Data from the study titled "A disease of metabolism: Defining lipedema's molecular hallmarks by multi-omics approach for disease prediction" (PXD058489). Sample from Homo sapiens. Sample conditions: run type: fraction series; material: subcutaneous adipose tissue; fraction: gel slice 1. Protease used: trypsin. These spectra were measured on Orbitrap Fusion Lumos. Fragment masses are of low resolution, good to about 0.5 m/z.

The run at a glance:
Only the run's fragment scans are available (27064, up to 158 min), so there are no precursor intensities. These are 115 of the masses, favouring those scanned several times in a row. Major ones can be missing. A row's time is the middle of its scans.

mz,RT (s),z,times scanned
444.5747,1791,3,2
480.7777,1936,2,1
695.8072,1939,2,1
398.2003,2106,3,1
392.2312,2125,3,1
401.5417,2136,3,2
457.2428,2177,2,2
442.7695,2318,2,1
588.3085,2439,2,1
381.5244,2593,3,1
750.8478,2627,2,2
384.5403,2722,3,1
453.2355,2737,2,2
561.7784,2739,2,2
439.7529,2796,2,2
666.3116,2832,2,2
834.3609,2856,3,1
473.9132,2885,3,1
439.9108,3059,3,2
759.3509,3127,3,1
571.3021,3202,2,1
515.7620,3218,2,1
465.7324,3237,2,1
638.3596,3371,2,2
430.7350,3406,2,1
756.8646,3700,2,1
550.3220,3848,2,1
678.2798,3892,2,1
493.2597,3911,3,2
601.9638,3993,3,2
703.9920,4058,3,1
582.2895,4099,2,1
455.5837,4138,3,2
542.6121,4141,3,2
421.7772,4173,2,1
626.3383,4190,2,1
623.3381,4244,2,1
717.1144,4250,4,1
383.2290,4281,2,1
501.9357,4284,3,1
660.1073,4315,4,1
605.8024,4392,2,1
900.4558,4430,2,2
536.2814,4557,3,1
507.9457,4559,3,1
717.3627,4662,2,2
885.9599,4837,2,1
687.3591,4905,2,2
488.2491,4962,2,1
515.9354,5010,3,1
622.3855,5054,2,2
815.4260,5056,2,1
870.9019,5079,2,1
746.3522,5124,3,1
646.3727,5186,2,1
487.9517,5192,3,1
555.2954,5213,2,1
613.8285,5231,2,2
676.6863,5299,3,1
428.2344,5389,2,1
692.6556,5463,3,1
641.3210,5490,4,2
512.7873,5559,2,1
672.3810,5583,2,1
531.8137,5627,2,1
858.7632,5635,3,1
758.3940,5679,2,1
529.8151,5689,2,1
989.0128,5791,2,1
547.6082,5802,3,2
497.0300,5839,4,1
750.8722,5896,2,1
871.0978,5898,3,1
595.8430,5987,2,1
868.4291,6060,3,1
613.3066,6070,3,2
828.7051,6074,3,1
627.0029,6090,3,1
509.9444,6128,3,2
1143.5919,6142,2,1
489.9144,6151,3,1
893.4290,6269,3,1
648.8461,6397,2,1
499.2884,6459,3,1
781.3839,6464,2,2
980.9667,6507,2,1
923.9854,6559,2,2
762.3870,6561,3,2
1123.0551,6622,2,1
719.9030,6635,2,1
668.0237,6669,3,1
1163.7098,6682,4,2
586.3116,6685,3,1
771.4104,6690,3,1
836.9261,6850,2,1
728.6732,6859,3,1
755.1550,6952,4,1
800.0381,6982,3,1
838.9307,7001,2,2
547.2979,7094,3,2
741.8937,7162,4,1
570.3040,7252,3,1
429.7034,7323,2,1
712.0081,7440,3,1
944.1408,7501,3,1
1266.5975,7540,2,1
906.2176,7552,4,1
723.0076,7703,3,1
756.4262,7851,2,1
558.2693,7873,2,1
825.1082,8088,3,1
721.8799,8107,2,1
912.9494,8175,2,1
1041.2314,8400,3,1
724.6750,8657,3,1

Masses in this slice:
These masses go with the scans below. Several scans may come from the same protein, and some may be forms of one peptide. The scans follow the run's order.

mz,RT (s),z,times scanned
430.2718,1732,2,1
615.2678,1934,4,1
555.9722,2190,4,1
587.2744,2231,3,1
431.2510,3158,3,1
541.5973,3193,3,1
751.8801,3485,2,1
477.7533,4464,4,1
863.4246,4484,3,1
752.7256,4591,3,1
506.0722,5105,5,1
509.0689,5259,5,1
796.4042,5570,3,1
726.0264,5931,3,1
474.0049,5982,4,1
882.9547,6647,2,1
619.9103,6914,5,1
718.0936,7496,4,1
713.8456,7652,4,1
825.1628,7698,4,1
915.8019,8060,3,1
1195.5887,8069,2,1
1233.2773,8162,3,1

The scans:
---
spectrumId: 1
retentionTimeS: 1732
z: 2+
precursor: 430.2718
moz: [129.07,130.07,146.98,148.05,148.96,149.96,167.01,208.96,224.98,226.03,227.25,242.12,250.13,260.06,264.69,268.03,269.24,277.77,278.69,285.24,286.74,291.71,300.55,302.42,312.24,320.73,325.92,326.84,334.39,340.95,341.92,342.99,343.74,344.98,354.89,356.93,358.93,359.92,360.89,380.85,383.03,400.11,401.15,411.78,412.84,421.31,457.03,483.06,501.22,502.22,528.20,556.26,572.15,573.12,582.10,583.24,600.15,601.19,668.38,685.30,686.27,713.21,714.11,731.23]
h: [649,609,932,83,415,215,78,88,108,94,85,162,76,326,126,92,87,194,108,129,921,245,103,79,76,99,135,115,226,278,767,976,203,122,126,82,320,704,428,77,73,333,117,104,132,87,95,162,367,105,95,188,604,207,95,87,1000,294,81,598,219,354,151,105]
Labelled peaks: a1 or y1-H2O at 129.07, y1 at 146.98, y2 at 260.06, b2-NH3 at 268.03, b2 at 285.24, y3 at 358.93, b3-NH3 at 383.03, b3 at 400.11, b3 13C at 401.15, p-H2O++ at 421.31, b4-H2O at 483.06, b4 at 501.22, b4 13C at 502.22, b5 at 600.15, b5 13C at 601.19, b6 at 713.21, b6 13C at 714.11
Assignment: RKDTVIK
Posterior probability: 98%
Protein: Alpha-2-macroglobulin (A2M, P01023) (or a close relative)

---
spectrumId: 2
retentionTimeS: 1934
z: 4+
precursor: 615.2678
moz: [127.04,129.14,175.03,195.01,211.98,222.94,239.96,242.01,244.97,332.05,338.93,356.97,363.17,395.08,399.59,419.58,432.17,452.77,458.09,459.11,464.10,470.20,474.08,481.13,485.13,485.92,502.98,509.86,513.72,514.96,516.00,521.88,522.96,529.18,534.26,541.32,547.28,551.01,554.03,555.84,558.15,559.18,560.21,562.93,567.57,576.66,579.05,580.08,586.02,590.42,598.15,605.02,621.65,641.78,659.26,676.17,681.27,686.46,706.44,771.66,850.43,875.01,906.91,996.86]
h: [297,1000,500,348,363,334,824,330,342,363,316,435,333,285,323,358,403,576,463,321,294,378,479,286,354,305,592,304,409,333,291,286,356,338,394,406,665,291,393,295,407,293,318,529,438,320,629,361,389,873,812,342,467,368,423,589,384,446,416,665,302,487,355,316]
Labelled peaks: y1 at 175.03, y3 at 432.17, y4 at 547.28, y5 at 676.17, y13++ at 850.43, y14++ at 906.91
Assignment: EQGSDEISHHEKM(+15.99)EEEDKER
Posterior probability: 90%
Protein: Caldesmon (CALD1, Q05682)

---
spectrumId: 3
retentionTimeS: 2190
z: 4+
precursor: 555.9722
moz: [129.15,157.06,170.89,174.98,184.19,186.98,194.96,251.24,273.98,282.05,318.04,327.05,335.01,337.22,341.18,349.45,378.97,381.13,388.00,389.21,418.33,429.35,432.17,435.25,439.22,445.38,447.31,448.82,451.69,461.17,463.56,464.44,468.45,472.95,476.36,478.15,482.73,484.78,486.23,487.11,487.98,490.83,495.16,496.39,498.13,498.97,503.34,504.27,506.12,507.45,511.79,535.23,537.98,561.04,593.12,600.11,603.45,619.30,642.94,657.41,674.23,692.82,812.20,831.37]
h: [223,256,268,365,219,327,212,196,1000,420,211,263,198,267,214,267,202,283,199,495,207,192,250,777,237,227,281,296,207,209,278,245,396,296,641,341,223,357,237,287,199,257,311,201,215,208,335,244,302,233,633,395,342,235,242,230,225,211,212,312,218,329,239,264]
Labelled peaks: y1-H2O at 157.06, y1 at 174.98, y2 at 273.98, y3 at 389.21, y4-NH3 at 487.11, b9++ at 511.79, b14+++ at 535.23, b5 at 561.04, y10++ or y5-H2O at 600.11, y11++ at 657.41, y12++ at 692.82, y7 at 812.20
Assignment: M(+15.99)SDPNM(+15.99)EANSHYGHNDDVR
Posterior probability: 99%
Protein: Platelet endothelial cell adhesion molecule (PECAM1, P16284)

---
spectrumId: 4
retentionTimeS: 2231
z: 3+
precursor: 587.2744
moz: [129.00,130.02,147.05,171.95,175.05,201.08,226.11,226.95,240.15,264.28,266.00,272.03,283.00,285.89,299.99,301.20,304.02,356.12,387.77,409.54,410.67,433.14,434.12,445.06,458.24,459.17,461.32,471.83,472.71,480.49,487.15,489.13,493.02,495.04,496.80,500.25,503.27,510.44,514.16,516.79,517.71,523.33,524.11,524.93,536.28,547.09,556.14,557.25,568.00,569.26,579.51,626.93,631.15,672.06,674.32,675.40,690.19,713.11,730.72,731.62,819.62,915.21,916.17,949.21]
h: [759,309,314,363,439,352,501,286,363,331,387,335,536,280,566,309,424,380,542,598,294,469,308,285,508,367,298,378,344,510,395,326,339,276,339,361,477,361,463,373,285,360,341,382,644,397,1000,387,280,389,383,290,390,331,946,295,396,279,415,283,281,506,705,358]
Labelled peaks: b2 at 171.95, y1 at 175.05, a3 at 272.03, b3 at 299.99, y2 at 304.02, y3 at 433.14, y7++ at 458.24, b9++ at 471.83, y10++ at 631.15, y11++ at 674.32, y5 at 690.19, y12++ at 730.72
Assignment: NGQISSEEPKQEEER
Posterior probability: 99%
Protein: Caldesmon (CALD1, Q05682)

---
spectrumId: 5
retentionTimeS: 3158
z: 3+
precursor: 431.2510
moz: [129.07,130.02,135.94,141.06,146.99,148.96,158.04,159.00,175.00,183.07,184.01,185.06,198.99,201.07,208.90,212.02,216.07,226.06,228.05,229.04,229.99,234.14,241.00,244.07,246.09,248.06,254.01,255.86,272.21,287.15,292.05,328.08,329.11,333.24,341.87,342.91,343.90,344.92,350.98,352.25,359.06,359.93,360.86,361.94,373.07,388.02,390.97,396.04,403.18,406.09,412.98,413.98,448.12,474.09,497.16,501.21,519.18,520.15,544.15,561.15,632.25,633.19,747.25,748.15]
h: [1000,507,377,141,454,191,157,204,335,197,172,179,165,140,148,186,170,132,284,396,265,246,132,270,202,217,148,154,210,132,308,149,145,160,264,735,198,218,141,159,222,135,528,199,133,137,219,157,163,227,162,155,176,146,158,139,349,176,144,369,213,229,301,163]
Labelled peaks: y1-H2O at 129.07, immonium Y at 135.94, y1 at 146.99, y2-H2O at 216.07, b2 at 228.05, y2 at 234.14, y3 at 333.24, b3-H2O at 373.07, b4-H2O at 501.21, b4 at 519.18, y5 at 561.15
Assignment: VKYQVINNVSK
Posterior probability: 98%
Protein: Anoctamin-6 (ANO6, Q4KMQ2)

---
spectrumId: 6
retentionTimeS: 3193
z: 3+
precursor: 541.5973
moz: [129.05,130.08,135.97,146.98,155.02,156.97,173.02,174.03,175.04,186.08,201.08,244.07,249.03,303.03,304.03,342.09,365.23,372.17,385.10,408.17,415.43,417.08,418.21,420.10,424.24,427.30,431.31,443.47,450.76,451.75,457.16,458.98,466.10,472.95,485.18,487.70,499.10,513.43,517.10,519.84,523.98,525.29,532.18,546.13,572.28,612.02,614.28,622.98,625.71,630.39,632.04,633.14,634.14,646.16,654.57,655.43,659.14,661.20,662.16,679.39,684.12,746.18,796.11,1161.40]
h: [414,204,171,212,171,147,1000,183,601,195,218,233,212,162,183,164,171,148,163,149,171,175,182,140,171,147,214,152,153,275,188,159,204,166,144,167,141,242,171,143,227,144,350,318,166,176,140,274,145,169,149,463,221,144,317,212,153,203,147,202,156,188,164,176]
Labelled peaks: y1-H2O at 156.97, a2 at 173.02, y1 at 175.04, b2 at 201.08, y2 at 304.03, y3-H2O at 385.10, b7-H2O++ at 408.17, b7++ at 417.08, y8++ at 517.10, y4 at 532.18, b9++ at 546.13, b5-H2O or y9-H2O++ at 572.28, y10++ at 654.57, y5 at 661.20, y9 at 1161.40
Assignment: SLIM(+15.99)EENKEEVER isolated at M+1
Posterior probability: 99%
Protein: Multimerin-2 (MMRN2, Q9H8L6)

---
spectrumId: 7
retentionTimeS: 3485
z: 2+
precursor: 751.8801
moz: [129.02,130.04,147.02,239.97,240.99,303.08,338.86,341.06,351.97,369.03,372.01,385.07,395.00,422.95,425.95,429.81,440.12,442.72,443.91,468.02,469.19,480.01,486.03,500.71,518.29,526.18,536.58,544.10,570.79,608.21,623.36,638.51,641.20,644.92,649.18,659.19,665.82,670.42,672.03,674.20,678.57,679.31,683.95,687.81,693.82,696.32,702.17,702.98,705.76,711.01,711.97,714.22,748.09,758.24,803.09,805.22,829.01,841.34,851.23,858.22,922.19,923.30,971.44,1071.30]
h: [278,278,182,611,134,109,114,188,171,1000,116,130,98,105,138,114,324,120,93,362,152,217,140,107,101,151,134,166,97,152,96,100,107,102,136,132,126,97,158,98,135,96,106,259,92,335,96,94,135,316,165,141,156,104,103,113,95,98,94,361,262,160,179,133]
Labelled peaks: y1-H2O at 129.02, y1 at 147.02, b2 at 239.97, a3 at 341.06, b3-NH3 at 351.97, b3 at 369.03, a4 at 440.12, b4 at 468.02, b4 13C at 469.19, y4 at 480.01, y9++ at 518.29, y5 at 608.21, y12++ at 696.32, y7 at 851.23
Assignment: (-17.03)-QQEVIADKQM(+15.99)SVK
Posterior probability: 99%
Protein: Cytoplasmic dynein 1 heavy chain 1 (DYNC1H1, Q14204)

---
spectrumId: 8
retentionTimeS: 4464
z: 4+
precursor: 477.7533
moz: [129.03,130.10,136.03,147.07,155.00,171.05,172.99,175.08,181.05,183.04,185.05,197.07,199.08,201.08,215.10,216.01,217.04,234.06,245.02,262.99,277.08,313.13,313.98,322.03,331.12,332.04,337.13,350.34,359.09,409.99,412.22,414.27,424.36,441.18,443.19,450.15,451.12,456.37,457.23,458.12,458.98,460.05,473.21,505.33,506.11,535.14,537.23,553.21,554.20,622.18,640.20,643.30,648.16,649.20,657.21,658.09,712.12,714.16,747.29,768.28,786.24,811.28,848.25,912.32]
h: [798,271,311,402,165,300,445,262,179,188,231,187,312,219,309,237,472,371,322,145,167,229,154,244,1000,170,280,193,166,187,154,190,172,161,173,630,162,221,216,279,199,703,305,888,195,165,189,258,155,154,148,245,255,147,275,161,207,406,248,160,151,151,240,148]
Labelled peaks: y1-H2O at 129.03, y1 at 147.07, a2 at 172.99, b2-H2O at 183.04, b2 at 201.08, y3 or b8++ at 450.15, p-H2O++++ at 473.21, y8++ at 505.33, b7 at 786.24, y6 at 811.28, y7 at 912.32
Assignment: EALKESQLPTVM(+15.99)DFRK
Posterior probability: 99%
Protein: Apolipoprotein B-100 (APOB, P04114)

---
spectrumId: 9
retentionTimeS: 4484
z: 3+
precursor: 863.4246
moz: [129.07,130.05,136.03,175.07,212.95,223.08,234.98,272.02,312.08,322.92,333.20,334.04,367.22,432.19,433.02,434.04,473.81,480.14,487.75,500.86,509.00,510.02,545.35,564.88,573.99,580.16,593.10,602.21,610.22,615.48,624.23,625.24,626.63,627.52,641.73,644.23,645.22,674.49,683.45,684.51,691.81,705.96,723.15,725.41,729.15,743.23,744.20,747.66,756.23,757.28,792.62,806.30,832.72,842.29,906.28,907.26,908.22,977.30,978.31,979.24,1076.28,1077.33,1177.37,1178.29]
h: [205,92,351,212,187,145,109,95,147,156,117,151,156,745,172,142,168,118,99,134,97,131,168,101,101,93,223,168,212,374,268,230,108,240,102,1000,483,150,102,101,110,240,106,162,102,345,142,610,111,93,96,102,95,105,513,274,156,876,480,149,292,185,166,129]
Labelled peaks: -
Assignment: none found

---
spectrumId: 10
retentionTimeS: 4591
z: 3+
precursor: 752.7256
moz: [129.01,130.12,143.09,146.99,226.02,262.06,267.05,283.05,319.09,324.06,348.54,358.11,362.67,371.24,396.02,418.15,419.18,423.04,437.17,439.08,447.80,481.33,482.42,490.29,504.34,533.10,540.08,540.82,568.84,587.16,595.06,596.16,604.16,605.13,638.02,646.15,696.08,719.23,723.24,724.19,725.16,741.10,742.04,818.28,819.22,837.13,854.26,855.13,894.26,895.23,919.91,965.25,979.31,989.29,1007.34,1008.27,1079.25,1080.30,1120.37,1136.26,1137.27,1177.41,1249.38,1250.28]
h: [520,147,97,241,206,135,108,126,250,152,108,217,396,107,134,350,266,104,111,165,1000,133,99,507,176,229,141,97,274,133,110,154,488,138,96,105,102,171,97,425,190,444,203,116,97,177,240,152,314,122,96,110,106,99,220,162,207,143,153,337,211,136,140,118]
Labelled peaks: y1-H2O at 129.01, y1 at 146.99, y2 at 262.06, y5++ at 267.05, y3 at 319.09, b6++ at 362.67, y7++ at 371.24, y4 at 418.15, b8++ at 447.80, b9++ at 504.34, y5 at 533.10, y10++ at 540.08, y11++ at 568.84, b5 at 587.16, y6 at 604.16, y6 13C at 605.13, b12++ at 638.02, b6 at 724.19, b6 13C at 725.16, y7 at 741.10, y7 13C at 742.04, y8 at 854.26, y8 13C at 855.13, b8 at 894.26, b8 13C at 895.23, b17++ at 919.91, b9 at 1007.34, b9 13C at 1008.27, y10 at 1079.25, y10 13C at 1080.30, b10 at 1120.37, y11 at 1136.26, y11 13C at 1137.27, b11 at 1177.41, y12 at 1249.38, y12 13C at 1250.28
Assignment: KAEEEHLGILGPQLHADVGDK
Posterior probability: 99%
Protein: Ceruloplasmin (CP, P00450)

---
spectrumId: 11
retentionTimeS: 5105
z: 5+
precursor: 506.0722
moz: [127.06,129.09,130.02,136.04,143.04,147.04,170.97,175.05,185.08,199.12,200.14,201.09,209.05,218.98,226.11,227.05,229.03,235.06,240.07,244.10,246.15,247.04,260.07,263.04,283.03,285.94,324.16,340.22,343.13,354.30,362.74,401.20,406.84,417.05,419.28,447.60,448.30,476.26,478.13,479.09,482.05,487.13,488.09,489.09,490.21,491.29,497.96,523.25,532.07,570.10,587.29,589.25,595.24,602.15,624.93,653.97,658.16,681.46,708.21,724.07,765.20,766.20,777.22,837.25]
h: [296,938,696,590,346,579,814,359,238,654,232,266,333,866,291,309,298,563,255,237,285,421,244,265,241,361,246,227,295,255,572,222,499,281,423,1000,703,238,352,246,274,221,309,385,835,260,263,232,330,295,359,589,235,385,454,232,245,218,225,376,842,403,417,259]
Labelled peaks: y1-H2O at 129.09, y1 at 147.04, y2 at 246.15, b6++ at 362.74, y3 at 417.05, b7++ at 419.28, y4 at 532.07, b5-NH3 at 570.10, b5 at 587.29, y5 at 589.25, b7 at 837.25
Assignment: KAEEEHLGILGPQLHADVGDK(+43.01)VK
Posterior probability: 40%
Protein: Ceruloplasmin (CP, P00450), if the peptide is right

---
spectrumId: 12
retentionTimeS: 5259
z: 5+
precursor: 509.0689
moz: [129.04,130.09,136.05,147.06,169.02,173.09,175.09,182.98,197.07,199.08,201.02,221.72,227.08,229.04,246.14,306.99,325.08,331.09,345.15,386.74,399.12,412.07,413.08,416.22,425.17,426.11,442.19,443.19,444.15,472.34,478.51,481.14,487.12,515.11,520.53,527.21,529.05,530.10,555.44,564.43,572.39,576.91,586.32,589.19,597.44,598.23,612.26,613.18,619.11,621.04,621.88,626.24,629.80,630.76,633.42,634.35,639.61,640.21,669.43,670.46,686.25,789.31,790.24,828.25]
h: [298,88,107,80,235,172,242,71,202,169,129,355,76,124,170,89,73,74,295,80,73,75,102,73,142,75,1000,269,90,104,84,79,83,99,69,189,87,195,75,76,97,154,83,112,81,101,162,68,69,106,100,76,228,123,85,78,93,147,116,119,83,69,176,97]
Labelled peaks: y1 at 175.09, y4++ at 221.72, y2 at 246.14, y3 at 345.15, y4-NH3 at 425.17, y4 at 442.19, y4 13C at 443.19, y11++ at 576.91, y12++ at 633.42, y8 at 828.25
Assignment: QEDM(+15.99)KGHFSISIPVKSDIAPVAR
Posterior probability: 98%
Protein: Alpha-2-macroglobulin (A2M, P01023)

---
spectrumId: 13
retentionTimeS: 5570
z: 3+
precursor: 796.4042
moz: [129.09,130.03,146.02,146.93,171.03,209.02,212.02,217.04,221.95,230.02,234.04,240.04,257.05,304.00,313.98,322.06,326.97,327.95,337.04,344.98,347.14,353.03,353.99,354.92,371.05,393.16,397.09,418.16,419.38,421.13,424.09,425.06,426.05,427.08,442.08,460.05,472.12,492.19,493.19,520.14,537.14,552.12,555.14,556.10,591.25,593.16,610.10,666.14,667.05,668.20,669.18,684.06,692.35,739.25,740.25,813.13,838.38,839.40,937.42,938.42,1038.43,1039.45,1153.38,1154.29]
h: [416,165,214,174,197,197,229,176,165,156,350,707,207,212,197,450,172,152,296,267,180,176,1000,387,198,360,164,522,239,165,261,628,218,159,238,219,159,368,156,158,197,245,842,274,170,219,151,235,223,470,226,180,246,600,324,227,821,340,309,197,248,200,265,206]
Labelled peaks: y1 at 146.93, y2 at 234.04, b2 at 257.05, y3 at 347.14, b3-H2O at 353.03, b3-NH3 at 353.99, b3 at 371.05, y4 at 418.16, b4-H2O at 424.09, b4 at 442.08, y5-H2O at 537.14, b5-H2O at 552.12, y5 at 555.14, y5 13C at 556.10, b6-NH3 at 610.10, b7-H2O or b13-H2O++ at 666.14, y6 at 668.20, y6 13C at 669.18, b7 at 684.06, y7 at 739.25, y7 13C at 740.25, b8-H2O at 813.13, y8 at 838.38, y8 13C at 839.40, y9 at 937.42, y9 13C at 938.42, y10 at 1038.43, y10 13C at 1039.45, y11 at 1153.38, y11 13C at 1154.29
Assignment: QQNAQGGFSSTQDTVVALHALSK
Posterior probability: 99%
Protein: Alpha-2-macroglobulin (A2M, P01023)

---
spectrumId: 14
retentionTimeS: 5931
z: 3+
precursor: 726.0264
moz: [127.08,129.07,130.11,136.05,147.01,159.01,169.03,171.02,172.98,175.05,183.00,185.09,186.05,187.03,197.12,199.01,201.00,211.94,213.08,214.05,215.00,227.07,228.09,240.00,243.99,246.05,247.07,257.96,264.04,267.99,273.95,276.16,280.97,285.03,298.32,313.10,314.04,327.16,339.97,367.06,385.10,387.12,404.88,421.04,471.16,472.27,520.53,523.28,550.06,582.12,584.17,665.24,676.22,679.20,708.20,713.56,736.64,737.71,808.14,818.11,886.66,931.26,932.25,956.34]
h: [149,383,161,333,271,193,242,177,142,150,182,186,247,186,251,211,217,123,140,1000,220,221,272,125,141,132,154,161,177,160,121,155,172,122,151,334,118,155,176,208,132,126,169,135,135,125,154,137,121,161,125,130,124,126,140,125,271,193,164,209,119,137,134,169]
Labelled peaks: y1-H2O at 129.07, immonium Y at 136.05, y1 at 147.01, a2 at 186.05, b2 at 214.05, y2 at 276.16, b3 at 313.10, y3-H2O at 387.12, y5 at 665.24, y7 at 931.26
Assignment: VNVVQYPELSDHEFIEEK isolated at M+1
Posterior probability: 90%

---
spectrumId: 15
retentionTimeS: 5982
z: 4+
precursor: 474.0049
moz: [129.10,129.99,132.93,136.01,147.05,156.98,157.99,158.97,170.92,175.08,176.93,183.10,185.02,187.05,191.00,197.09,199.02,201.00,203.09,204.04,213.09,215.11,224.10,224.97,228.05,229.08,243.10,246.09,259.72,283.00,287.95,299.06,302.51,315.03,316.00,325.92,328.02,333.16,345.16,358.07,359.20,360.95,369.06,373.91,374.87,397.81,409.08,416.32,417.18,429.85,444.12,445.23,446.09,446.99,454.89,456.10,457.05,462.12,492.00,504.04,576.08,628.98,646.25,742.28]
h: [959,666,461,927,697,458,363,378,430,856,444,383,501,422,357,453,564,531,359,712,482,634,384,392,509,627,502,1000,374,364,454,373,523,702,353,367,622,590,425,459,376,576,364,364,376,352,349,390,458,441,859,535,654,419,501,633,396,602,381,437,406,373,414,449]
Labelled peaks: y1 at 147.05, y2 at 204.04, a2 at 229.08, y3 at 333.16, y4 at 462.12, y6 at 646.25
Assignment: KKLQDFASTVEALEEGK
Posterior probability: 99%
Protein: Myosin-11 (MYH11, P35749)

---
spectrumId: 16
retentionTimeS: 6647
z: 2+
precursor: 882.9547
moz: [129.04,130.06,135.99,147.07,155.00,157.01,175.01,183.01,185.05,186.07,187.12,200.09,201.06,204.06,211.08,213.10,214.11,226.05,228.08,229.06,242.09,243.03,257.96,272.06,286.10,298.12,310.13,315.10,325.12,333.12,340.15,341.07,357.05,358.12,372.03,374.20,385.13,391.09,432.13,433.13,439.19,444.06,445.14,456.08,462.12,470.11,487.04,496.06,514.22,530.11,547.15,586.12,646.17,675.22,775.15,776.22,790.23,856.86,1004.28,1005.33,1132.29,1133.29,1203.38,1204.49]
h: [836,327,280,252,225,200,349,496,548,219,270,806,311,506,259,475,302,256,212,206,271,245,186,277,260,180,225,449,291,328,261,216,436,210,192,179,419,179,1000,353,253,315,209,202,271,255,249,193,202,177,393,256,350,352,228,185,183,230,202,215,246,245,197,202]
Against scan 15, this peptide measures about 128.10 Da lighter. The peaks in common include scan 15's y1, y2, y3, y4 and y6.
Labelled peaks: y1-H2O at 129.04, y1 at 147.07, y2-NH3 at 187.12, y2 at 204.06, b2 at 242.09, y3-H2O at 315.10, y3 at 333.12, y4 at 462.12, y6 at 646.17, y7 at 775.15, b7 at 790.23
Assignment: KLQDFASTVEALEEGK
Posterior probability: 95%
Protein: Myosin-11 (MYH11, P35749)

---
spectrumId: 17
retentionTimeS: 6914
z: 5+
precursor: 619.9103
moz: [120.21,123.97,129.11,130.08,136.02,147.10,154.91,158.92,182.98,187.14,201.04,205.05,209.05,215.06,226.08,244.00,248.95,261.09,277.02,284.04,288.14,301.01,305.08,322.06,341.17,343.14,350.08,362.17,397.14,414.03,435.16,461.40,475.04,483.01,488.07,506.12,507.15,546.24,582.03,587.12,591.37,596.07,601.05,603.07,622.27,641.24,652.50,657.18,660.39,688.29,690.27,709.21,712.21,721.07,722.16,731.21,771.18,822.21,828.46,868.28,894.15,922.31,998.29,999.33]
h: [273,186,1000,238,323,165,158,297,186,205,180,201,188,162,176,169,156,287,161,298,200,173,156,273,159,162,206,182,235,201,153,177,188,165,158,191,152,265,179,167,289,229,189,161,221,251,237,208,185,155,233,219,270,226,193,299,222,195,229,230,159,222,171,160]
Labelled peaks: y1-H2O at 129.11, immonium Y at 136.02, y1 at 147.10, immonium W at 158.92, y2-NH3 at 244.00, y2 at 261.09, y3 at 362.17, b3-NH3 at 397.14, y5 at 546.24, b5 at 690.27, y7 at 731.21, y15++ at 828.46, y8 at 868.28
Assignment: VKWYLFGM(+15.99)GNEVDVHAAFFHGQALTNK
Posterior probability: 99%
Protein: Ceruloplasmin (CP, P00450)

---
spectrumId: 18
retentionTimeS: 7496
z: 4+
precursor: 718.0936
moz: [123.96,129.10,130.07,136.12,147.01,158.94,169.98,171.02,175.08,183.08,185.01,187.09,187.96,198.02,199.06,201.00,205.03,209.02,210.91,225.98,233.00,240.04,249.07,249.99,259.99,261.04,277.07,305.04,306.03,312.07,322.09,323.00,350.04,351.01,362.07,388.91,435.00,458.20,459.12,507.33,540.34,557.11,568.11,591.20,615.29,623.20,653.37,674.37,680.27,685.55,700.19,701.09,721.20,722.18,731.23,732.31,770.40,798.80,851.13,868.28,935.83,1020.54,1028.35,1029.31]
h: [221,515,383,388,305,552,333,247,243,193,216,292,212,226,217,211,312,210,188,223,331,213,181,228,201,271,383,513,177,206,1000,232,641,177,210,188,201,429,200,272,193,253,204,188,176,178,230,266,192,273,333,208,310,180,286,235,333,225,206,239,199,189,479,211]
Labelled peaks: y1-H2O at 129.10, immonium Y at 136.12, y1 at 147.01, immonium W at 158.94, y2 at 261.04, a2 at 322.09, b2 at 350.04, b2 13C at 351.01, y3 at 362.07, y4-NH3 at 458.20, y6 at 674.37, y13++ at 721.20, y7 at 731.23, y8 at 868.28, y19++ at 1028.35
Assignment: WYLFGM(+15.99)GNEVDVHAAFFHGQALTNK isolated at M+1
Posterior probability: 50%
Runners-up: WYLFGM(+15.99)GN(+0.98)EVDVHAAFFHGQALTNK, 20%
Protein: Ceruloplasmin (CP, P00450), if the peptide is right

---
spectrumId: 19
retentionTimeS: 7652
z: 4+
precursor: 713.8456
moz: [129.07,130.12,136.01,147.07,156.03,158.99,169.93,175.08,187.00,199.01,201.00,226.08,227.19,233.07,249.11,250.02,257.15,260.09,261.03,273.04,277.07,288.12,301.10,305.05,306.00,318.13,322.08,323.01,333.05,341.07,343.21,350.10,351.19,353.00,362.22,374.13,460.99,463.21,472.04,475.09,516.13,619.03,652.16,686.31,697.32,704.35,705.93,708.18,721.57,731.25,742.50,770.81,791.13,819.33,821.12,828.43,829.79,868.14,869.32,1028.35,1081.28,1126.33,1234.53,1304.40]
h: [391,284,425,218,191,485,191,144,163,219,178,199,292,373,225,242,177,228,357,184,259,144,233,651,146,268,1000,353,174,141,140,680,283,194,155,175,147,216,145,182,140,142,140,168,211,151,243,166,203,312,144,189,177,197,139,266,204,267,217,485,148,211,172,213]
Compared with scan 17, this peptide measures about 243.16 Da lighter. Shared peaks include scan 17's y1, y2, y3, y7 and y15++.
Labelled peaks: y1-H2O at 129.07, immonium Y at 136.01, y1 at 147.07, immonium W at 158.99, y2 at 261.03, a2 at 322.08, b2 at 350.10, y3 at 362.22, b3 at 463.21, y4 at 475.09, b12-H2O++ at 697.32, b18+++ at 708.18, y13++ at 721.57, y7 at 731.25, y14++ at 770.81, y15++ at 828.43, y19++ at 1028.35, y12 at 1304.40
Assignment: WYLFGMGNEVDVHAAFFHGQALTNK
Posterior probability: 99%
Protein: Ceruloplasmin (CP, P00450)

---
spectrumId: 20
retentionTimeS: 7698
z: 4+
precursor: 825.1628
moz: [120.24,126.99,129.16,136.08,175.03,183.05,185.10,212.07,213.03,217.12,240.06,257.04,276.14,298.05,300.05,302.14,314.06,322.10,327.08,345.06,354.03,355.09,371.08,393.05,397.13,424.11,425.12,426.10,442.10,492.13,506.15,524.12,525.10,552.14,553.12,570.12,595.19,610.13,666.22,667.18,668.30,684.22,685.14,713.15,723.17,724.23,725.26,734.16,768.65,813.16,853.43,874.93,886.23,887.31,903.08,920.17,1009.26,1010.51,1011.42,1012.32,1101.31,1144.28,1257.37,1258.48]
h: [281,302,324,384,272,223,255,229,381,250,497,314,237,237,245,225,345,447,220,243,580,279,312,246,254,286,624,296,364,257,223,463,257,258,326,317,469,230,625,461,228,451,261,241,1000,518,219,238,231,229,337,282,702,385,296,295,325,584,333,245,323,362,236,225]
Labelled peaks: -
Assignment: unassigned

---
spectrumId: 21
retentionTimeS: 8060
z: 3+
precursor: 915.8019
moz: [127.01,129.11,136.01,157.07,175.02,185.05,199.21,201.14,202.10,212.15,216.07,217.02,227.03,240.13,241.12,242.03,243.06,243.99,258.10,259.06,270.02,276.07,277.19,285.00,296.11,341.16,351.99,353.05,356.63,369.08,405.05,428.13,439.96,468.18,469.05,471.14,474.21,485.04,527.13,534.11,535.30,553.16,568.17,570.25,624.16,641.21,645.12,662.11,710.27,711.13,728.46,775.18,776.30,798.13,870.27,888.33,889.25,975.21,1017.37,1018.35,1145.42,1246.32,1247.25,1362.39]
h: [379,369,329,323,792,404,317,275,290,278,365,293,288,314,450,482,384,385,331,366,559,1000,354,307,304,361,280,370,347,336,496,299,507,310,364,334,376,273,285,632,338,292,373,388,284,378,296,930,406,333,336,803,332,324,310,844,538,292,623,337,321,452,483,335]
Labelled peaks: a2 or y1-H2O at 157.07, y1 at 175.02, b2 at 185.05, b4-H2O++ at 227.03, y2 at 276.07, y3 at 405.05, b4 at 471.14, y4 at 534.11, b5-NH3 at 553.16, b5 at 570.25, b6-NH3 at 624.16, b6 at 641.21, y5-NH3 at 645.12, y5 at 662.11, b7-H2O at 710.27, y6 at 775.18, y6 13C at 776.30, y7 at 888.33, y7 13C at 889.25, y8 at 1017.37, y8 13C at 1018.35, y9 at 1145.42
Assignment: LAK(+43.01)DVASLSSQLQDTQELLQEETR
Posterior probability: 85%
Protein: Myosin-11 (MYH11, P35749)

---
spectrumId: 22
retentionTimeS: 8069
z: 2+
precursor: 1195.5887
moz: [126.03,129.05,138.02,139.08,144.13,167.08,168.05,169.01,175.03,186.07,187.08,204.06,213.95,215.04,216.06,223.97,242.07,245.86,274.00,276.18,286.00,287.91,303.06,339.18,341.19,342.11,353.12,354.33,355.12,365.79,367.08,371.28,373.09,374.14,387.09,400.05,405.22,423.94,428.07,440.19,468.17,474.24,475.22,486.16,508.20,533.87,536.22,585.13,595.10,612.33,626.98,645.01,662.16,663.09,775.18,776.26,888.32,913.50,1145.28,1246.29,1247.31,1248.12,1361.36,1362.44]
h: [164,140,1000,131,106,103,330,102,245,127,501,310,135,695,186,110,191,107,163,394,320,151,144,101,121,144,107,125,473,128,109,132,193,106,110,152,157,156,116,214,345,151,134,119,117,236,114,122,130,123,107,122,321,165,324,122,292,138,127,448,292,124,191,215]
Compared with scan 21, this peptide measures about 355.22 Da lighter. The peaks in common include that scan's y1, y2, y3, y4, y5, y6, y7 and y9. Moved by the same mass: that scan's b5 to 215.04 (b2 here), b6 to 286.00 (b3 here).
Labelled peaks: y1 at 175.03, a2 at 187.08, b2 at 215.04, y2 at 276.18, b3 at 286.00, b4-H2O at 355.12, b4 at 373.09, y3-H2O at 387.09, y3 at 405.22, b5-H2O at 468.17, b5 at 486.16, y4 at 533.87, y5 at 662.16, y5 13C at 663.09, y6 at 775.18, y6 13C at 776.26, y7 at 888.32, y9 at 1145.28, y10 at 1246.29, y10 13C at 1247.31, y11 at 1361.36
Assignment: DVASLSSQLQDTQELLQEETR
Posterior probability: 99%
Protein: Myosin-11 (MYH11, P35749)

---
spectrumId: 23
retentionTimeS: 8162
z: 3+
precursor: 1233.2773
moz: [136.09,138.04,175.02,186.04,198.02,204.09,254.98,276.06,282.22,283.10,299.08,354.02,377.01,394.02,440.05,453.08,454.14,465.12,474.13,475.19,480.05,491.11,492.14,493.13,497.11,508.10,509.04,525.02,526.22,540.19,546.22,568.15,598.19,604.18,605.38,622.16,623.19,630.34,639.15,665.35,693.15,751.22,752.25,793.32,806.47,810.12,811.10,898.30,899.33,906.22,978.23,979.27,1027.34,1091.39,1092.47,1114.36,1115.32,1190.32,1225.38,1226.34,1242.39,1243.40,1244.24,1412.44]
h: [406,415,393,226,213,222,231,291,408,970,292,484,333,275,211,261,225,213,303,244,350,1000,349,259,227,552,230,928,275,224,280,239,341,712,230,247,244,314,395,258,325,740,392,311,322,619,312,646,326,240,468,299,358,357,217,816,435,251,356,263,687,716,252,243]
Labelled peaks: -
Assignment: not identified

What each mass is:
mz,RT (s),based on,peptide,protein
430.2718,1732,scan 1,RKDTVIK,A2M (or a close relative)
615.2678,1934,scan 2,EQGSDEISHHEKM(+15.99)EEEDKER,CALD1
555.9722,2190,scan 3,M(+15.99)SDPNM(+15.99)EANSHYGHNDDVR,PECAM1
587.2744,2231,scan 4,NGQISSEEPKQEEER,CALD1
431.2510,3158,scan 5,VKYQVINNVSK,ANO6
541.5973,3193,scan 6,SLIM(+15.99)EENKEEVER isolated at M+1,MMRN2
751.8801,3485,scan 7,(-17.03)-QQEVIADKQM(+15.99)SVK,DYNC1H1
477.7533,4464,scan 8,EALKESQLPTVM(+15.99)DFRK,APOB
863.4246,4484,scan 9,not assigned,-
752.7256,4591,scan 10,KAEEEHLGILGPQLHADVGDK,CP
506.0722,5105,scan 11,KAEEEHLGILGPQLHADVGDK(+43.01)VK (only a guess),"CP, if the peptide is right"
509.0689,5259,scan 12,QEDM(+15.99)KGHFSISIPVKSDIAPVAR,A2M
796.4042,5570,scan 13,QQNAQGGFSSTQDTVVALHALSK,A2M
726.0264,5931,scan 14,VNVVQYPELSDHEFIEEK isolated at M+1,-
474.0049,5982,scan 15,KKLQDFASTVEALEEGK,MYH11
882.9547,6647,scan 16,KLQDFASTVEALEEGK,MYH11
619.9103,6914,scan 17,VKWYLFGM(+15.99)GNEVDVHAAFFHGQALTNK,CP
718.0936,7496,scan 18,WYLFGM(+15.99)GNEVDVHAAFFHGQALTNK isolated at M+1 (only a guess),"CP, if the peptide is right"
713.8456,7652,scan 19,WYLFGMGNEVDVHAAFFHGQALTNK,CP
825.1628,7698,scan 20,not assigned,-
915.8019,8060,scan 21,LAK(+43.01)DVASLSSQLQDTQELLQEETR,MYH11
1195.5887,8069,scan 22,DVASLSSQLQDTQELLQEETR,MYH11
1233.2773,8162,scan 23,not assigned,-

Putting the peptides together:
- Scans 1, 12 and 13: 3 peptides of Alpha-2-macroglobulin (A2M, P01023). These scans cover residues 517-539, 895-901 and 1241-1263 of its 1474 residues. 1 of the peptides could also come from a close relative.
- Scans 2 and 4: 2 peptides of Caldesmon (CALD1, Q05682). These scans cover residues 230-264 of its 793 residues.
- Scans 10, 17 and 19: 3 peptides of Ceruloplasmin (CP, P00450). These scans cover residues 281-307 and 799-819 of its 1065 residues. Scans 11 and 18 may belong here too.
- Scans 15, 16, 21 and 22: 4 peptides of Myosin-11 (MYH11, P35749). These scans cover residues 1306-1329 and 1378-1394 of its 1972 residues.